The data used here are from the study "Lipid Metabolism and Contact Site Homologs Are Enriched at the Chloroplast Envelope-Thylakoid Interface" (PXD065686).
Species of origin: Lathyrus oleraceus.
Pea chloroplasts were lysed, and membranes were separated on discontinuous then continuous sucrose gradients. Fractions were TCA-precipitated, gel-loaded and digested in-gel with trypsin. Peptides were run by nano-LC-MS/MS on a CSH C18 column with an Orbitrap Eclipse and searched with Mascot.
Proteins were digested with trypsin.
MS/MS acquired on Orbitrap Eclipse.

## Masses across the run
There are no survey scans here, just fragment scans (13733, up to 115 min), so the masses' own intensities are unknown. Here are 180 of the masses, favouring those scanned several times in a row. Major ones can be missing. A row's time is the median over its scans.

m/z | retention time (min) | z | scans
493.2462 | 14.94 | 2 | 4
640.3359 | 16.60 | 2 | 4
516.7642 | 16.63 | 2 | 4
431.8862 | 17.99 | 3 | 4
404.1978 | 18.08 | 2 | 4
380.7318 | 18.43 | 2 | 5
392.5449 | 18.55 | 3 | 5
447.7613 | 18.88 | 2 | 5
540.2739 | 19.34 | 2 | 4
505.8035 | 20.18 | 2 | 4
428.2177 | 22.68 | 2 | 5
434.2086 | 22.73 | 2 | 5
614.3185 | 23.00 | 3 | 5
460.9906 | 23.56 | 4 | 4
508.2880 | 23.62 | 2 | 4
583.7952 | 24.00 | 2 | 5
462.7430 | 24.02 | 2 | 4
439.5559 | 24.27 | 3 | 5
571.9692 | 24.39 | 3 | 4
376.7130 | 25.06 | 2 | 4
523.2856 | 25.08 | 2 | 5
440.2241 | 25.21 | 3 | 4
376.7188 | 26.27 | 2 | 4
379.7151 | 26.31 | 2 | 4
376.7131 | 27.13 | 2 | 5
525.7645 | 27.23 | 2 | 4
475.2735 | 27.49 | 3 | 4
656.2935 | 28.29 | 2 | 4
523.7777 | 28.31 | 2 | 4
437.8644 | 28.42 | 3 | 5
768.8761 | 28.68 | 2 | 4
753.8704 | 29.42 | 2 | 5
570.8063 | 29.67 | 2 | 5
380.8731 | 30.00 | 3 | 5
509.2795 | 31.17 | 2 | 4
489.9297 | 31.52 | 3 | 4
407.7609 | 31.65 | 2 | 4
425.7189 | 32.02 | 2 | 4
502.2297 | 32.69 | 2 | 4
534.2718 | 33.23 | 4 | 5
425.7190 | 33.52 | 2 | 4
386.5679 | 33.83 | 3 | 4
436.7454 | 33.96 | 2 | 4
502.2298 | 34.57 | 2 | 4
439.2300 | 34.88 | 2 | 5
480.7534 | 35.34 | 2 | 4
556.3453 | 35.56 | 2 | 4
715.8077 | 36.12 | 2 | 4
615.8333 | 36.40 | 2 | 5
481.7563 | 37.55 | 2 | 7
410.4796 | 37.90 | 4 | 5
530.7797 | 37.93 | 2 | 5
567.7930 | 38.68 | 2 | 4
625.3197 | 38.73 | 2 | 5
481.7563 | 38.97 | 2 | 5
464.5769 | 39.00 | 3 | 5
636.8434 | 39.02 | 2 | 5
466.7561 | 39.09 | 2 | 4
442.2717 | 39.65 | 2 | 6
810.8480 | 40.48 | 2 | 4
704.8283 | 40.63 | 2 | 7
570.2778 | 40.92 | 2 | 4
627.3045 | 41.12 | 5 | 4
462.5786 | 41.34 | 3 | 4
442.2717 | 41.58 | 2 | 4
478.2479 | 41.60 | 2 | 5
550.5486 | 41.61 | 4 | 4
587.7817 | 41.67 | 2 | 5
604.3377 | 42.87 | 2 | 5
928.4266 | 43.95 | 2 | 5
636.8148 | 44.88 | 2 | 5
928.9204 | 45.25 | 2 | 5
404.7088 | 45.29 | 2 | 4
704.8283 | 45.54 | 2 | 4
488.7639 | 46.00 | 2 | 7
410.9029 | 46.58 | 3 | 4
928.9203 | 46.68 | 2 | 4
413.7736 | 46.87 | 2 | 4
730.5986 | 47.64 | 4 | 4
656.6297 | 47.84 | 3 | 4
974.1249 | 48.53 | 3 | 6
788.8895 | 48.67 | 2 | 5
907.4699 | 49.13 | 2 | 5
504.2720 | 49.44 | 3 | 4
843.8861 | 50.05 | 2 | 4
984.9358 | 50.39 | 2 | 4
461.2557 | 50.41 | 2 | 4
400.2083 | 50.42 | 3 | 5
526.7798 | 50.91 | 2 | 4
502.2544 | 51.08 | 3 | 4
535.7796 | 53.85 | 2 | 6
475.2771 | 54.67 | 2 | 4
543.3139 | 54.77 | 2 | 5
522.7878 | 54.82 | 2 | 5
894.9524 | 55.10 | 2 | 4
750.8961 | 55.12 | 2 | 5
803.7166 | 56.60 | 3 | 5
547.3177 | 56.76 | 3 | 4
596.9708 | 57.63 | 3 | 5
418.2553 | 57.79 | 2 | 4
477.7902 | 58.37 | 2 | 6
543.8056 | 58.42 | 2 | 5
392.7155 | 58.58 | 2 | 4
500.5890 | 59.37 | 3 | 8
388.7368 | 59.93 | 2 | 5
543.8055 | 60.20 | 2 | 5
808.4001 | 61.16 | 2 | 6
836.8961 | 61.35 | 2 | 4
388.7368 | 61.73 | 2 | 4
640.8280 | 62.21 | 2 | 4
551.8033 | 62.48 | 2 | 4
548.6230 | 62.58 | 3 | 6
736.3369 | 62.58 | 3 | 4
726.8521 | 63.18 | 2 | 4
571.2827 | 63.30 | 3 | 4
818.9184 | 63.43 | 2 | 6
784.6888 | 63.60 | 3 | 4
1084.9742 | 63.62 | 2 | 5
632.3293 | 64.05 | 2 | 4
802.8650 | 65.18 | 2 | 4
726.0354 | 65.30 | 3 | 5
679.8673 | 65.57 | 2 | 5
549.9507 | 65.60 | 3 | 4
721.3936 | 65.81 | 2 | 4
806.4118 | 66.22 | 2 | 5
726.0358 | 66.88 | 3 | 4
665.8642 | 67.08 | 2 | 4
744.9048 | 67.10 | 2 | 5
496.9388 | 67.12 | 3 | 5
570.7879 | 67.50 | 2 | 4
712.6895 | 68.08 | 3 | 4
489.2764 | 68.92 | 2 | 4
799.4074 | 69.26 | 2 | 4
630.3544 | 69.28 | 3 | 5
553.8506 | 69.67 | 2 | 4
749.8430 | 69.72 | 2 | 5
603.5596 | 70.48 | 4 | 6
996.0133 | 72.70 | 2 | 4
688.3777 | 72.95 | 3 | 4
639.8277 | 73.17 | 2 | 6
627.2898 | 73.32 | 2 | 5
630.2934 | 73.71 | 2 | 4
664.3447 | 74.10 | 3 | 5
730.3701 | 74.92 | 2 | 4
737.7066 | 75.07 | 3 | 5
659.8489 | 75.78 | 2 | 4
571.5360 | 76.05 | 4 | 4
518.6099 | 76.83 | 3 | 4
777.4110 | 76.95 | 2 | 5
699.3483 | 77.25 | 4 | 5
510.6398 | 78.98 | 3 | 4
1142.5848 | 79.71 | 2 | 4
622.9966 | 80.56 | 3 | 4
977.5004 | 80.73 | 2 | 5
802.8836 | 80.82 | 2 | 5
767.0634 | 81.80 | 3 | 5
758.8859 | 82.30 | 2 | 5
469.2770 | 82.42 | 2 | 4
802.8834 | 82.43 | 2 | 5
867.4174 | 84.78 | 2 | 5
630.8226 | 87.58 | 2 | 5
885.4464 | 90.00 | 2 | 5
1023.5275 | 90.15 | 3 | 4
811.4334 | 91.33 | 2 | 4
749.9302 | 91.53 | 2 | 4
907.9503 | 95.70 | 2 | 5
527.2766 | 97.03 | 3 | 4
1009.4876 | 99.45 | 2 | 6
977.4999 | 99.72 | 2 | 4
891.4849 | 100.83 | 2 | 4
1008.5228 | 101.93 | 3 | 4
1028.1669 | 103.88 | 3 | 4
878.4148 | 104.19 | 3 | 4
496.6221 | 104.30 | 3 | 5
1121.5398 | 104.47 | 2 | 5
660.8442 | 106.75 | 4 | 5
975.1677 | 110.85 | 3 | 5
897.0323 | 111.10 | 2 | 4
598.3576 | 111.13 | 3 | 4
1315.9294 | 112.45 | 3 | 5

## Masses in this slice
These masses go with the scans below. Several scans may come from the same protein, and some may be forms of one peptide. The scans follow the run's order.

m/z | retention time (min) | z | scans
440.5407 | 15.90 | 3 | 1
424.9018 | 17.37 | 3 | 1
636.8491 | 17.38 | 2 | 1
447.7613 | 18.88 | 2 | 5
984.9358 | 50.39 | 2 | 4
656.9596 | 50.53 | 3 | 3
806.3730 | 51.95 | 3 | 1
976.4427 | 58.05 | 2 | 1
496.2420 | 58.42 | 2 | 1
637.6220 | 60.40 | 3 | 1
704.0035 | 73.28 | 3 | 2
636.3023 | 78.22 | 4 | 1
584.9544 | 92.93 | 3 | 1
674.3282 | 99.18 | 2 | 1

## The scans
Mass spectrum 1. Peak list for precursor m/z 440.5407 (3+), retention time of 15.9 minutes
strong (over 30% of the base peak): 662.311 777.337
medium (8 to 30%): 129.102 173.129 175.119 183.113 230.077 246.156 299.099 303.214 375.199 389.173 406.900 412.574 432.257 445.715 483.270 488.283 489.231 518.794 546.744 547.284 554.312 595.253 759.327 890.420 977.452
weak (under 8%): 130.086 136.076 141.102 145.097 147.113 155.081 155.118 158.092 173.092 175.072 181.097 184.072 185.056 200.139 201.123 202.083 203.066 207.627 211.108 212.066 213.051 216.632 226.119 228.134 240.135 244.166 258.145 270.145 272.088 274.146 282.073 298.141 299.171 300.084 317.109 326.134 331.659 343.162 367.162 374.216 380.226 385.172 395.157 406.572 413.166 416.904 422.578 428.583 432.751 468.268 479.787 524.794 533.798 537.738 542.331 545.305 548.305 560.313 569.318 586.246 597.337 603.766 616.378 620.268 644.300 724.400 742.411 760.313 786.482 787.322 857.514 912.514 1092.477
Best hit: LNDSIDDDEKR
How sure: almost certain
Other candidates: -
Ion assignments: 158.092 (y1-NH3), 173.129 (SI-CO internal), 175.072 (DS-CO internal), 175.119 (y1), 183.113 (SI-H2O internal), 185.056 (DS-H2O internal), 200.139 (a2), 201.123 (SI internal), 202.083 (ND-CO internal), 203.066 (DS internal), 207.627 (y3-H2O^2), 211.108 (b2-NH3), 216.632 (y3^2), 228.134 (b2), 230.077 (ND internal), 240.135 (EK-H2O internal), 258.145 (EK internal), 274.146 (y4^2), 299.099 (NDS-H2O internal), 303.214 (y2), 317.109 (NDS internal), 326.134 (b3-NH3), 331.659 (y5^2), 343.162 (b3), 389.173 (y6^2), 413.166 (b4-NH3), 432.257 (y3), 445.715 (y7^2), 489.231 (y8^2), 537.738 (y9-H2O^2), 546.744 (y9^2), 547.284 (y4), 595.253 (y10-NH3^2), 603.766 (y10^2), 644.300 (y5-H2O), 662.311 (y5), 759.327 (y6-H2O), 760.313 (y6-NH3), 777.337 (y6), 890.420 (y7), 977.452 (y8), 1092.477 (y9)

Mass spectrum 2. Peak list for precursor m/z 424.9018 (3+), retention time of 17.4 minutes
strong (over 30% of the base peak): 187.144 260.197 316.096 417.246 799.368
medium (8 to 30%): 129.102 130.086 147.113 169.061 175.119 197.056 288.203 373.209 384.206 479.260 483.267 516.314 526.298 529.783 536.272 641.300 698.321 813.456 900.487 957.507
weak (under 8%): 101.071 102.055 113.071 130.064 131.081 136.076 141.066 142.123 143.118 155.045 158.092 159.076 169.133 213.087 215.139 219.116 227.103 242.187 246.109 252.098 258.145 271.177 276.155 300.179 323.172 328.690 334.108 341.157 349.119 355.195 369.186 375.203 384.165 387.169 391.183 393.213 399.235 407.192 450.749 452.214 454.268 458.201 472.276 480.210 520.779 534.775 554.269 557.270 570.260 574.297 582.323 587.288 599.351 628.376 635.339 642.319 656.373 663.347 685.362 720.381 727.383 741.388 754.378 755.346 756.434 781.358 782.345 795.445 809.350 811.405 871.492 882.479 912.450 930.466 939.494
Best hit: TITGSGQRPDLK
How sure: almost certain
Other candidates: -
Ion assignments: 101.071 (Q immonium), 129.102 (y1-H2O), 130.086 (y1-NH3), 147.113 (y1), 187.144 (a2), 215.139 (b2), 242.187 (y2-H2O), 246.109 (TGS internal), 260.197 (y2), 355.195 (b4-H2O), 369.186 (RPD internal), 373.209 (b4), 450.749 (y8^2), 454.268 (y4-H2O), 472.276 (y4), 479.260 (y9^2), 520.779 (y10-H2O^2), 529.783 (y10^2), 628.376 (y5), 756.434 (y6), 795.445 (y7-H2O), 813.456 (y7), 882.479 (y8-H2O), 900.487 (y8), 939.494 (y9-H2O), 957.507 (y9)
Likely co-fragmented peptide: EGM(ox)VELR (2+, m/z 425.21): 175.119 (y1), 288.203 (y2), 334.108 (b3), 417.246 (y3), 516.314 (y4), 663.347 (y5)

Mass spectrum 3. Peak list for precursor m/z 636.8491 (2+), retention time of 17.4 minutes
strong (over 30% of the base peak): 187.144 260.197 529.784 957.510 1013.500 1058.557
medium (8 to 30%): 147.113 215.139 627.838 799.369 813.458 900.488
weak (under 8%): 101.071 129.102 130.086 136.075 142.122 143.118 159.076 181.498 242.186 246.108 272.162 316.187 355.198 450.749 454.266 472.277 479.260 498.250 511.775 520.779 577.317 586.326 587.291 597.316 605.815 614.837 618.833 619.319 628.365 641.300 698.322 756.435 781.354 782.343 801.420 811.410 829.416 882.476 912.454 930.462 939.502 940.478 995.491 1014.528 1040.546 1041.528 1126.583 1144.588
The same neutral mass as scan 2, at another charge and at about the same time. Shared peaks include scan 2's y4, y6, y7, y8, y8^2, y9, y9^2 and y10^2.
Best hit: TITGSGQRPDLK
How sure: almost certain
Other candidates: -
Ion assignments: 101.071 (Q immonium), 129.102 (y1-H2O), 130.086 (y1-NH3), 147.113 (y1), 159.076 (TG internal), 187.144 (a2), 215.139 (b2), 242.186 (y2-H2O), 246.108 (TGS internal), 260.197 (y2), 272.162 (ITG internal), 316.187 (b3), 355.198 (b4-H2O), 450.749 (y8^2), 454.266 (y4-H2O), 472.277 (y4), 479.260 (y9^2), 498.250 (b10-H2O^2), 520.779 (y10-H2O^2), 529.784 (y10^2), 577.317 (y11-H2O^2), 586.326 (y11^2), 627.838 (precursor-H2O^2), 756.435 (y6), 801.420 (b8), 813.458 (y7), 882.476 (y8-H2O), 900.488 (y8), 939.502 (y9-H2O), 940.478 (y9-NH3), 957.510 (y9), 995.491 (b10-H2O), 1013.500 (b10), 1040.546 (y10-H2O), 1041.528 (y10-NH3), 1058.557 (y10), 1126.583 (b11)

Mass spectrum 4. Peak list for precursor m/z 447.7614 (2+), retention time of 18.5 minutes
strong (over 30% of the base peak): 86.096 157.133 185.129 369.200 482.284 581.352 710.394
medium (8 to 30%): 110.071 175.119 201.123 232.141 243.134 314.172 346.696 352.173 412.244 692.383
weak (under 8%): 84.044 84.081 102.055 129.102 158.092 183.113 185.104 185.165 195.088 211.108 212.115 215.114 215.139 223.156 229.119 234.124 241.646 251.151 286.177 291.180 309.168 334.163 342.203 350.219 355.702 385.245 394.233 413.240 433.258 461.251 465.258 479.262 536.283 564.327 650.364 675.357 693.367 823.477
Best hit: ALEVIHGR
How sure: almost certain
Other candidates: -
Ion assignments: 84.044 (E-H2O immonium), 86.096 (L/I immonium), 102.055 (E immonium), 110.071 (H immonium), 157.133 (a2), 158.092 (y1-NH3), 175.119 (y1), 185.129 (b2), 195.088 (HG internal), 201.123 (EV-CO internal), 211.108 (EV-H2O internal), 215.114 (y2-NH3), 215.139 (LE-CO internal), 223.156 (IH-CO internal), 229.119 (EV internal), 232.141 (y2), 241.646 (y4^2), 243.134 (LE internal), 251.151 (IH internal), 286.177 (a3), 291.180 (y5^2), 314.172 (b3), 342.203 (LEV internal), 346.696 (y6-H2O^2), 350.219 (VIH internal), 352.173 (y3-NH3), 355.702 (y6^2), 369.200 (y3), 385.245 (a4), 412.244 (y7^2), 413.240 (b4), 465.258 (y4-NH3), 479.262 (EVIH internal), 482.284 (y4), 564.327 (y5-NH3), 581.352 (y5), 692.383 (y6-H2O), 693.367 (y6-NH3), 710.394 (y6), 823.477 (y7)

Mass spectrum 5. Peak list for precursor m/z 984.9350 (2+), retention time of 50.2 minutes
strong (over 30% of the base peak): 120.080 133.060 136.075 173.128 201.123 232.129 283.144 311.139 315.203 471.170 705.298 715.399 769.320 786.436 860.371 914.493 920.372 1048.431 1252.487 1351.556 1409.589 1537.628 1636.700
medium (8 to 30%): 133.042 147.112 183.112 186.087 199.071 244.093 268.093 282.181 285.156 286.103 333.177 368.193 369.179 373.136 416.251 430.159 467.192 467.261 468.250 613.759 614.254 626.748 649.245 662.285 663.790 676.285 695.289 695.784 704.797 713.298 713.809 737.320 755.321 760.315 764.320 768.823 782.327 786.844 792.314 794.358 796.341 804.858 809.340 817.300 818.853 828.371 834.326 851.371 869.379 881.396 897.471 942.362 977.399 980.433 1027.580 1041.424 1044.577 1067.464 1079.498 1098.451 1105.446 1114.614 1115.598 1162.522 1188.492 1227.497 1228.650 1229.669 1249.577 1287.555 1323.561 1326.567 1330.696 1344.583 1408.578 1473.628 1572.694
Best hit: FYC(cam)SPHQGAGM(ox)VGQ(deam)VTVN
How sure: almost certain
Other candidates: -
Ion assignments: 120.080 (F immonium), 133.042 (C(cam) immonium), 133.060 (y1), 136.075 (Y immonium), 186.087 (GAG internal), 232.129 (y2), 283.144 (a2), 311.139 (b2), 333.177 (y3), 471.170 (b3), 626.748 (b11^2), 676.285 (b12^2), 695.784 (b13-H2O^2), 704.797 (b13^2), 705.298 (b13^2 M+1), 760.315 (b14-H2O^2), 764.320 (a6), 769.320 (b14^2), 792.314 (b6), 818.853 (b15^2), 860.371 (b16-H2O^2), 869.379 (b16^2), 920.372 (b7), 977.399 (b8), 1048.431 (b9), 1105.446 (b10), 1188.492 (b11-CH4SO), 1252.487 (b11), 1287.555 (b12-CH4SO), 1323.561 (a12), 1344.583 (b13-CH4SO), 1351.556 (b12), 1408.578 (b13), 1409.589 (b13 M+1), 1473.628 (b14-CH4SO), 1537.628 (b14), 1572.694 (b15-CH4SO), 1636.700 (b15)

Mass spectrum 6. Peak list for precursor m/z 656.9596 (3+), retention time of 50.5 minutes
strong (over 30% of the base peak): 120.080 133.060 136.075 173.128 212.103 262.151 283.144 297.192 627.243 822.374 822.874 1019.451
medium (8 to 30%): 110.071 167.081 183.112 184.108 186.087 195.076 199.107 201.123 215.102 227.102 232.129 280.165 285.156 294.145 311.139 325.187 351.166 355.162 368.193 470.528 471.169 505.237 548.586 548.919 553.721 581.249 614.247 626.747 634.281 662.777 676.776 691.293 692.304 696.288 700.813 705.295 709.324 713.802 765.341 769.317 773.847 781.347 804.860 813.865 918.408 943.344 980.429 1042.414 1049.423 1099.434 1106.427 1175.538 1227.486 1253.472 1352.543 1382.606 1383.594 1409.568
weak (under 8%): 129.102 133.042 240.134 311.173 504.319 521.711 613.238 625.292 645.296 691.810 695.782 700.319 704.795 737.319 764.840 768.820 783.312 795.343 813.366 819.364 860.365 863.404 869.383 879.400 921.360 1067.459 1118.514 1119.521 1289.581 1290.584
The same neutral mass as scan 5, at another charge and at about the same time. A modification may sit on another residue here, which would move the fragments between the two sites. Shared peaks include scan 5's b2, b3, b14^2, b16^2, y1 and y2.
Best hit: FYC(cam)SPHQ(deam)GAGM(ox)VGQVTVN
How sure: highly likely
Other candidates: -
Ion assignments: 110.071 (H immonium), 120.080 (F immonium), 133.042 (C(cam) immonium), 133.060 (y1), 136.075 (Y immonium), 186.087 (GAG internal), 215.102 (y2-NH3), 232.129 (y2), 283.144 (a2), 285.156 (VGQ internal), 311.139 (b2), 471.169 (b3), 553.721 (b10^2), 627.243 (b11^2), 676.776 (b12^2), 696.288 (b13-H2O^2), 705.295 (b13^2), 769.317 (b14^2), 860.365 (b16-H2O^2), 869.383 (b16^2), 921.360 (b7), 1049.423 (b9), 1106.427 (b10), 1253.472 (b11), 1352.543 (b12), 1409.568 (b13)

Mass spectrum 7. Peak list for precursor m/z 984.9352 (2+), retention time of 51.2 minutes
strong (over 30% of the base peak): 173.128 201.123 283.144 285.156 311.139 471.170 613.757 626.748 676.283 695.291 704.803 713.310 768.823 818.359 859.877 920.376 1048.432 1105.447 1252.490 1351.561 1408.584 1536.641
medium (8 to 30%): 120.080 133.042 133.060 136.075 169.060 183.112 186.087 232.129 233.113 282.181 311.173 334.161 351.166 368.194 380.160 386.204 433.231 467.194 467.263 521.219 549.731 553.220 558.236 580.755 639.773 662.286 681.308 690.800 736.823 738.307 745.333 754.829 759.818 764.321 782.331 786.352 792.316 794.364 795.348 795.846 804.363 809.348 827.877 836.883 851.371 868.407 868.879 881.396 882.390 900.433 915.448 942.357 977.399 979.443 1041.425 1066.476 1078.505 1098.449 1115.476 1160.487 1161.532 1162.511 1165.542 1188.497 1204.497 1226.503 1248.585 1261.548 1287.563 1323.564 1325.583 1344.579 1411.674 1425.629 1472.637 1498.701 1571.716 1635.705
Same precursor as scan 5. A modification may sit on another residue here, which would move the fragments between the two sites. Recurring here: that scan's b8, b9, b10, b11, b11^2, b12, b12^2 and b13.
Best hit: FYC(cam)SPHQGAGM(ox)VGQVTVN(deam)
How sure: almost certain
Other candidates: -
Ion assignments: 120.080 (F immonium), 133.042 (C(cam) immonium), 136.075 (Y immonium), 173.128 (VT-CO internal), 183.112 (VT-H2O internal), 186.087 (QG internal), 201.123 (VT internal), 233.113 (y2), 283.144 (a2), 285.156 (VGQ internal), 311.139 (b2), 334.161 (y3), 386.204 (GQVT internal), 433.231 (y4), 471.170 (b3), 626.748 (b11^2), 676.283 (b12^2), 759.818 (b14-H2O^2), 764.321 (a6), 768.823 (b14^2), 792.316 (b6), 809.348 (b15-H2O^2), 818.359 (b15^2), 859.877 (b16-H2O^2), 868.879 (b16^2), 920.376 (b7), 977.399 (b8), 1048.432 (b9), 1105.447 (b10), 1188.497 (b11-CH4SO), 1252.490 (b11), 1287.563 (b12-CH4SO), 1323.564 (a12), 1344.579 (b13-CH4SO), 1351.561 (b12), 1408.584 (b13), 1411.674 (y14), 1472.637 (b14-CH4SO), 1498.701 (y15), 1536.641 (b14), 1571.716 (b15-CH4SO), 1635.705 (b15)

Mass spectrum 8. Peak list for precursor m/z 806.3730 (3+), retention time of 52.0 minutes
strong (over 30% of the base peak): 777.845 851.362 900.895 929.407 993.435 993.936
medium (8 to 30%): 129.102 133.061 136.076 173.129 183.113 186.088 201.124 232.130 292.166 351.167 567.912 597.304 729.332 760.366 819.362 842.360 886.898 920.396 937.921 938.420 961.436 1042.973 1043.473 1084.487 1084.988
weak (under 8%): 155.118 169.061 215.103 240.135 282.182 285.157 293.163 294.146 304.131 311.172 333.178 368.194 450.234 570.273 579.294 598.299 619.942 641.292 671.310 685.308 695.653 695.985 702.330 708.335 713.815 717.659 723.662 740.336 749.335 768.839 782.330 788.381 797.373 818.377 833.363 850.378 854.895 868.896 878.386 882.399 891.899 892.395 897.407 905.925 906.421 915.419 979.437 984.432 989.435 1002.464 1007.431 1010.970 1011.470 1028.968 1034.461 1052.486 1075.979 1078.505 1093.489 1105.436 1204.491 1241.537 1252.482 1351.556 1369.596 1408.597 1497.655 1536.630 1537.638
Relative to scan 6, this peptide measures about 448.24 Da heavier. Recurring here: scan 6's y1 and y2. Shifted by that mass, divided by the ion's charge: that scan's b7 to 1369.596 (b11 here), b9 to 1497.655 (b13 here), b10^2 to 777.845 (b14^2 here), b11^2 to 851.362 (b15^2 here), b12^2 to 900.895 (b16^2 here).
Best hit: GTYKFYC(cam)SPHQGAGM(ox)VGQVTVN
How sure: almost certain
Other candidates: -
Ion assignments: 133.061 (y1), 136.076 (Y immonium), 173.129 (VT-CO internal), 183.113 (VT-H2O internal), 186.088 (QG internal), 201.124 (VT internal), 215.103 (y2-NH3), 232.130 (y2), 285.157 (VGQ internal), 292.166 (YK internal), 294.146 (a3), 304.131 (b3-H2O), 333.178 (y3), 450.234 (b4), 579.294 (b5-H2O), 597.304 (b5), 685.308 (b11^2), 713.815 (b12^2), 740.336 (b13-H2O^2), 749.335 (b13^2), 760.366 (b6), 768.839 (b14-H2O^2), 777.845 (b14^2), 842.360 (b15-H2O^2), 851.362 (b15^2), 891.899 (b16-H2O^2), 892.395 (b16-H2O^2 M+1), 900.895 (b16^2), 920.396 (b7), 929.407 (b17^2), 979.437 (a8), 984.432 (y18^2), 993.435 (b18^2), 993.936 (b18^2 M+1), 1007.431 (b8), 1034.461 (b19-NH3^2), 1042.973 (b19^2), 1043.473 (b19^2 M+1), 1084.487 (b20-H2O^2), 1084.988 (b20-NH3^2), 1093.489 (b20^2), 1241.537 (b10), 1369.596 (b11), 1408.597 (b12-H2O), 1497.655 (b13), 1537.638 (b14-NH3)

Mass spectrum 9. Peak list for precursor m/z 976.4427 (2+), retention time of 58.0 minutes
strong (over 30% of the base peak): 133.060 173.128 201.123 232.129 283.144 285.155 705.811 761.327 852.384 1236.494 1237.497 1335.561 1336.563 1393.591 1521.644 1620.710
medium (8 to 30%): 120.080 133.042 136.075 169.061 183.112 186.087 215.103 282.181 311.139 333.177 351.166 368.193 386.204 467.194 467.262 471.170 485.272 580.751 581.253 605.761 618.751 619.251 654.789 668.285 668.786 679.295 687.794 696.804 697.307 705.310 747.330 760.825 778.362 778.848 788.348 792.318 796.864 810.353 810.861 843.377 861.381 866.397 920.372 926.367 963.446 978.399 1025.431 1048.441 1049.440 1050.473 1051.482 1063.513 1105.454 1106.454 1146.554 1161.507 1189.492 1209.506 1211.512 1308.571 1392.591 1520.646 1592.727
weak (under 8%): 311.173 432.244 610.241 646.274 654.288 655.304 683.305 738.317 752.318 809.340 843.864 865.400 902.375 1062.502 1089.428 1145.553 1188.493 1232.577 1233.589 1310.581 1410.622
Against scan 5, this peptide measures about 16.98 Da lighter. Shared peaks include scan 5's b3, b6, b7, b9, b10, y1, y2 and y3. Moved by the same mass, divided by the ion's charge: scan 5's b14 to 1520.646, b14^2 to 760.825, b15^2 to 810.353.
Best hit: FYC(cam)SPHQGAGMVGQVTVN
How sure: almost certain
Other candidates: -
Ion assignments: 120.080 (F immonium), 133.042 (C(cam) immonium), 133.060 (y1), 136.075 (Y immonium), 186.087 (GAG internal), 215.103 (y2-NH3), 232.129 (y2), 283.144 (a2), 285.155 (VGQ internal), 311.139 (b2), 333.177 (y3), 386.204 (GQVT internal), 432.244 (y4), 471.170 (b3), 610.241 (b11-NH3^2), 618.751 (b11^2), 619.251 (b11^2 M+1), 668.285 (b12^2), 687.794 (b13-H2O^2), 696.804 (b13^2), 752.318 (b14-NH3^2), 760.825 (b14^2), 792.318 (b6), 810.353 (b15^2), 810.861 (b15^2 M+1), 920.372 (b7), 1048.441 (b9), 1049.440 (b9 M+1), 1105.454 (b10), 1236.494 (b11), 1335.561 (b12), 1392.591 (b13), 1520.646 (b14)

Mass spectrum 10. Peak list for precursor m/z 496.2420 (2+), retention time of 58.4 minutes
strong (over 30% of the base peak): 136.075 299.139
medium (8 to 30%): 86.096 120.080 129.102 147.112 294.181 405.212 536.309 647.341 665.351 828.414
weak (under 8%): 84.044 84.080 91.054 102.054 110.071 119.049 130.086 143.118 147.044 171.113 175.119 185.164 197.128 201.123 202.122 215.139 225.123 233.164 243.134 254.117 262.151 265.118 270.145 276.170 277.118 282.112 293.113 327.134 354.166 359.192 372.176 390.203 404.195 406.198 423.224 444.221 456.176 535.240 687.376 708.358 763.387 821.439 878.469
Best hit: YYELEFK
How sure: almost certain
Other candidates: -
Ion assignments: 84.044 (E-H2O immonium), 84.080 (K-NH3 immonium), 86.096 (L/I immonium), 102.054 (E immonium), 120.080 (F immonium), 129.102 (y1-H2O), 130.086 (y1-NH3), 136.075 (Y immonium), 147.112 (y1), 215.139 (EL-CO internal), 225.123 (EL-H2O internal), 243.134 (EL internal), 265.118 (YE-CO internal), 276.170 (y2-H2O), 277.118 (EF internal), 293.113 (YE internal), 294.181 (y2), 299.139 (a2), 327.134 (b2), 354.166 (ELE-H2O internal), 372.176 (ELE internal), 390.203 (LEF internal), 405.212 (y3-H2O), 406.198 (y3-NH3), 423.224 (y3), 456.176 (b3), 535.240 (YELE internal), 536.309 (y4), 647.341 (y5-H2O), 665.351 (y5), 828.414 (y6)

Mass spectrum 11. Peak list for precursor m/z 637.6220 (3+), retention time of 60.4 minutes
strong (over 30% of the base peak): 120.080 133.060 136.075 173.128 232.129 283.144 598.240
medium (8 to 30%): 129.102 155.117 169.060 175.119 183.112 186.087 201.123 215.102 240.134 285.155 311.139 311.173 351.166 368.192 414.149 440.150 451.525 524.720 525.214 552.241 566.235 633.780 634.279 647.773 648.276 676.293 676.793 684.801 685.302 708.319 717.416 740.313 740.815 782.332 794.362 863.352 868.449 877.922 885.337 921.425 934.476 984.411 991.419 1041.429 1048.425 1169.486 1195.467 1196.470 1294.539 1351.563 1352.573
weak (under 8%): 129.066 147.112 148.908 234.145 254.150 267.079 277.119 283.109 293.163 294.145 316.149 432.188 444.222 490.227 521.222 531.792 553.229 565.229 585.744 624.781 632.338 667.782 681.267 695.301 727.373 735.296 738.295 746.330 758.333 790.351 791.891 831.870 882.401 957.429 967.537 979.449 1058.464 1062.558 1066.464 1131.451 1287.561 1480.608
Relative to scan 9, this peptide measures about 41.03 Da lighter. Shared peaks include scan 9's b2, y1 and y2. Shifted by that mass, divided by the ion's charge: scan 9's b11 to 1195.467, b12 to 1294.539, b12^2 to 647.773, b13 to 1351.563, b13^2 to 676.293.
Best hit: FYCSPHQGAGM(ox)VGQVTVN
How sure: almost certain
Other candidates: -
Ion assignments: 120.080 (F immonium), 129.066 (GA internal), 133.060 (y1), 136.075 (Y immonium), 173.128 (VT-CO internal), 183.112 (VT-H2O internal), 186.087 (QG internal), 201.123 (VT internal), 215.102 (y2-NH3), 232.129 (y2), 267.079 (YC internal), 283.144 (a2), 285.155 (VGQ internal), 311.139 (b2), 316.149 (y3-NH3), 414.149 (b3), 524.720 (b10^2), 598.240 (b5), 647.773 (b12^2), 648.276 (b12^2 M+1), 676.293 (b13^2), 676.793 (b13^2 M+1), 735.296 (b6), 740.313 (b14^2), 740.815 (b14^2 M+1), 831.870 (b16-NH3^2), 863.352 (b7), 882.401 (y17^2), 991.419 (b9), 1048.425 (b10), 1195.467 (b11), 1196.470 (b11 M+1), 1287.561 (b13-CH4SO), 1294.539 (b12), 1351.563 (b13), 1352.573 (b13 M+1)

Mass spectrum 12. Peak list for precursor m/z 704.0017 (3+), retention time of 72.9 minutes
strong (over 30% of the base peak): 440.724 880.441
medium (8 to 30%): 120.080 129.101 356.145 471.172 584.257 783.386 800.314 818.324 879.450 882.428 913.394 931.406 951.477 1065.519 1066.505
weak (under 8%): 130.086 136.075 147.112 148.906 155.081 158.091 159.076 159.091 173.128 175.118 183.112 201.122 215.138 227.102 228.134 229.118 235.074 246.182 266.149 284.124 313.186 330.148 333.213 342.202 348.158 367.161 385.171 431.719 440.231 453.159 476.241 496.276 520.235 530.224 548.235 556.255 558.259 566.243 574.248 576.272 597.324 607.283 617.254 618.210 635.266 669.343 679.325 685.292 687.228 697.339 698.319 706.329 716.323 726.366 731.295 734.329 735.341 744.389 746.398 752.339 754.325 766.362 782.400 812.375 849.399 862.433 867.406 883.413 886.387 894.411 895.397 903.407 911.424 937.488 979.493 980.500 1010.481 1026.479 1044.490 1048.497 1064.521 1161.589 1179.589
Best hit: ISM(ox)PEEDLLN(deam)APGETYSVK
How sure: almost certain
Other candidates: -
Ion assignments: 129.101 (y1-H2O), 130.086 (y1-NH3), 136.075 (Y immonium), 147.112 (y1), 155.081 (PG internal), 173.128 (a2), 183.112 (b2-H2O), 201.122 (b2), 227.102 (PE internal), 229.118 (DL internal), 235.074 (SM(ox) internal), 246.182 (y2), 284.124 (N(deam)AP internal), 330.148 (b3-H2O), 333.213 (y3), 342.202 (DLL internal), 348.158 (b3), 356.145 (PEE internal), 385.171 (PGET internal), 431.719 (y8-H2O^2), 440.724 (y8^2), 471.172 (PEED internal), 476.241 (y9^2), 496.276 (y4), 548.235 (PGETY internal), 574.248 (b5), 584.257 (PEEDL internal), 597.324 (y5), 635.266 (PGETYS internal), 685.292 (b6-H2O), 697.339 (PEEDLL internal), 698.319 (precursor-NH3^3), 726.366 (y6), 754.325 (b7-CH4SO), 766.362 (y7-NH3), 783.386 (y7), 800.314 (b7-H2O), 818.324 (b7), 862.433 (y8-H2O), 867.406 (b8-CH4SO), 880.441 (y8), 903.407 (a8), 913.394 (b8-H2O), 931.406 (b8), 951.477 (y9), 1026.479 (b9-H2O), 1044.490 (b9), 1048.497 (y10-H2O), 1066.505 (y10), 1179.589 (y11)

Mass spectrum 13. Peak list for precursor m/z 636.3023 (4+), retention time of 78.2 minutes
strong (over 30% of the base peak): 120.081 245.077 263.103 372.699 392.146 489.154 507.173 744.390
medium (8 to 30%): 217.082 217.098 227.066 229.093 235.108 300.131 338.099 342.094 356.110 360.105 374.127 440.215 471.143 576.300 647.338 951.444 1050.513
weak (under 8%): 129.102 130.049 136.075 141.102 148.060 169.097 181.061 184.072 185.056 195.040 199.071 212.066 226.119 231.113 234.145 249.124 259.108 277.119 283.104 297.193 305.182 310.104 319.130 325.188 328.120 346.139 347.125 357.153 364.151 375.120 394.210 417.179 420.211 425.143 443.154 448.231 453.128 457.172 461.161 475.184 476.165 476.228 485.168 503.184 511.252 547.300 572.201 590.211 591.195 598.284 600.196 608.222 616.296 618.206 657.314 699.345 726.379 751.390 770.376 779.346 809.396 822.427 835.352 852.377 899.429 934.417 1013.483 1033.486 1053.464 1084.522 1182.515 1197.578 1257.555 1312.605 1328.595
Best hit: NNAGFPHNVVFDEDEIPAGVDASK
How sure: almost certain
Other candidates: -
Ion assignments: 120.081 (F immonium), 129.102 (y1-H2O), 212.066 (b2-NH3), 226.119 (PAG internal), 229.093 (b2), 234.145 (y2), 283.104 (b3-NH3), 300.131 (b3), 305.182 (y3), 325.188 (PAGV internal), 342.094 (DED-H2O internal), 357.153 (b4), 360.105 (DED internal), 372.699 (y8^2), 392.146 (FDE internal), 420.211 (y4), 440.215 (PAGVD internal), 448.231 (PHNV internal), 476.228 (b9^2), 507.173 (FDED internal), 511.252 (PAGVDA internal), 547.300 (PHNVV internal), 576.300 (y6), 647.338 (y7), 726.379 (y8-H2O), 744.390 (y8), 835.352 (b8-NH3), 852.377 (b8), 934.417 (b9-NH3), 951.444 (b9), 1033.486 (b10-NH3), 1050.513 (b10), 1084.522 (y11-NH3), 1197.578 (b11), 1312.605 (b12), 1328.595 (y13-NH3)

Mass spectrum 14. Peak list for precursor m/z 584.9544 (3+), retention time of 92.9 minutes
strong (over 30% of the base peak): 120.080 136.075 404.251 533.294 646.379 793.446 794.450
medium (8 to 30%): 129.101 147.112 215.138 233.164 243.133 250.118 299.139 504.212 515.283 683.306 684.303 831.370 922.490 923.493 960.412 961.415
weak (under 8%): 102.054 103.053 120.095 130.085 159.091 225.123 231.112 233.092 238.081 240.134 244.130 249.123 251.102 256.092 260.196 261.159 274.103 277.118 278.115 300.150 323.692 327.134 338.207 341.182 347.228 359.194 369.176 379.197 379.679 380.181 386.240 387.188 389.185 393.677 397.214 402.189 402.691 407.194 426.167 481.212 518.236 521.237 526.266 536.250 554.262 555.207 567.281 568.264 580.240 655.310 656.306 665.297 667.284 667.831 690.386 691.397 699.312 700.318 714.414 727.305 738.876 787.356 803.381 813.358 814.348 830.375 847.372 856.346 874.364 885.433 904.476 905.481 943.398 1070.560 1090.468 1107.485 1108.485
Best hit: NYKDYFEFIEGSLK
How sure: almost certain
Other candidates: -
Ion assignments: 102.054 (E immonium), 120.080 (F immonium), 129.101 (y1-H2O), 130.085 (y1-NH3), 136.075 (Y immonium), 147.112 (y1), 215.138 (IE-CO internal), 225.123 (IE-H2O internal), 233.164 (FI-CO internal), 243.133 (IE internal), 244.130 (KD internal), 249.123 (FE-CO internal), 250.118 (a2), 256.092 (EGS-H2O internal), 260.196 (y2), 261.159 (FI internal), 274.103 (EGS internal), 277.118 (FE internal), 278.115 (b2), 323.692 (y6^2), 347.228 (y3), 386.240 (y4-H2O), 387.188 (IEGS internal), 389.185 (b3-NH3), 404.251 (y4), 407.194 (YKD internal), 426.167 (DYF internal), 504.212 (b4-NH3), 515.283 (y5-H2O), 521.237 (b4), 533.294 (y5), 554.262 (KDYF internal), 555.207 (DYFE internal), 646.379 (y6), 656.306 (a5), 684.303 (b5), 793.446 (y7), 813.358 (b6-H2O), 814.348 (b6-NH3), 831.370 (b6), 904.476 (y8-H2O), 922.490 (y8), 960.412 (b7), 1107.485 (b8)

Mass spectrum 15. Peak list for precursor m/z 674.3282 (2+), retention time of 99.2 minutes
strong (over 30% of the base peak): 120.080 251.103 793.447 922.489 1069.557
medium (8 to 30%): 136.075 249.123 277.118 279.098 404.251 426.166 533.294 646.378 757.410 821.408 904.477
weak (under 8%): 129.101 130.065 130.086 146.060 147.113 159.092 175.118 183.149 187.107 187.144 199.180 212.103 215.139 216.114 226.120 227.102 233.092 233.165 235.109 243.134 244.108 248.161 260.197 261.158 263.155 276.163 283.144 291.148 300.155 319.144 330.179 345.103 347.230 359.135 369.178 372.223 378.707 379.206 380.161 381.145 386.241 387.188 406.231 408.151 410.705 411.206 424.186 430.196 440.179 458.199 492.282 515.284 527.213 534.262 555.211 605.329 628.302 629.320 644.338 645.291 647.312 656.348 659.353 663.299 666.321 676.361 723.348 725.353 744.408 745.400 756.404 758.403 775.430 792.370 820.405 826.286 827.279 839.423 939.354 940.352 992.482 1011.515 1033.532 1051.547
Relative to scan 14, the neutral mass is about 405.20 Da lighter. Recurring here: scan 14's y1, y2, y3, y4, y5, y6, y7 and y8. Moved by the same mass: scan 14's b5 to 279.098 (b2 here), b6 to 426.166 (b3 here), b7 to 555.211 (b4 here).
Best hit: DYFEFIEGSLK
How sure: almost certain
Other candidates: -
Ion assignments: 120.080 (F immonium), 129.101 (y1-H2O), 130.086 (y1-NH3), 136.075 (Y immonium), 147.113 (y1), 215.139 (IE-CO internal), 233.165 (FI-CO internal), 243.134 (IE internal), 249.123 (FE-CO internal), 251.103 (a2), 260.197 (y2), 261.158 (FI internal), 277.118 (FE internal), 279.098 (b2), 300.155 (IEG internal), 347.230 (y3), 386.241 (y4-H2O), 387.188 (IEGS internal), 404.251 (y4), 424.186 (FEF internal), 426.166 (b3), 440.179 (YFE internal), 515.284 (y5-H2O), 527.213 (a4), 533.294 (y5), 555.211 (b4), 646.378 (y6), 775.430 (y7-H2O), 793.447 (y7), 904.477 (y8-H2O), 922.489 (y8), 1051.547 (y9-H2O), 1069.557 (y9)

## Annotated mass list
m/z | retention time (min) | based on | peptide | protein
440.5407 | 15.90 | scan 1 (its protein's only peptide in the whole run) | LNDSIDDDEKR | Uncharacterized protein (A0A9D5BD83) (rests on one peptide)
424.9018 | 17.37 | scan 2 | TITGSGQRPDLK | PsbP domain-containing protein 7 (A0A9D4WB77)
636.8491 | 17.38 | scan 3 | TITGSGQRPDLK | PsbP domain-containing protein 7 (A0A9D4WB77)
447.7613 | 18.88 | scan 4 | ALEVIHGR | Lhcb3*1
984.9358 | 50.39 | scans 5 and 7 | FYC(cam)SPHQGAGM(ox)VGQVTVN(deam) | PETE
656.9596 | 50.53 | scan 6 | FYC(cam)SPHQ(deam)GAGM(ox)VGQVTVN | PETE
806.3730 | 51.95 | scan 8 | GTYKFYC(cam)SPHQGAGM(ox)VGQVTVN | PETE
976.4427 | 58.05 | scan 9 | FYC(cam)SPHQGAGMVGQVTVN | PETE
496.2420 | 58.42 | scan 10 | YYELEFK | PsbP domain-containing protein 7 (A0A9D4WB77)
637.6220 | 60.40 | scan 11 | FYCSPHQGAGM(ox)VGQVTVN | PETE
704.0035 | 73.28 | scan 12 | ISM(ox)PEEDLLN(deam)APGETYSVK | PETE
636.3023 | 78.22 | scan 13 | NNAGFPHNVVFDEDEIPAGVDASK | PETE
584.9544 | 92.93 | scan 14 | NYKDYFEFIEGSLK | Uncharacterized protein (A0A9D4WI43)
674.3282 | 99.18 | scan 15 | DYFEFIEGSLK | Uncharacterized protein (A0A9D4WI43)

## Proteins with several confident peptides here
- Scans 2, 3 and 10: 2 peptides of PsbP domain-containing protein 7 (KIW84_064069, A0A9D4WB77). These scans cover residues 195-206 and 224-230 of its 281 residues.
- Scans 5, 6, 7, 8, 9, 11, 12 and 13: 4 peptides of Plastocyanin, chloroplastic (PETE, P16002). These scans cover residues 100-142 and 147-168 of its 168 residues.
- Scans 14 and 15: 2 peptides of Uncharacterized protein (KIW84_065769, A0A9D4WI43). These scans cover residues 94-107 of its 128 residues.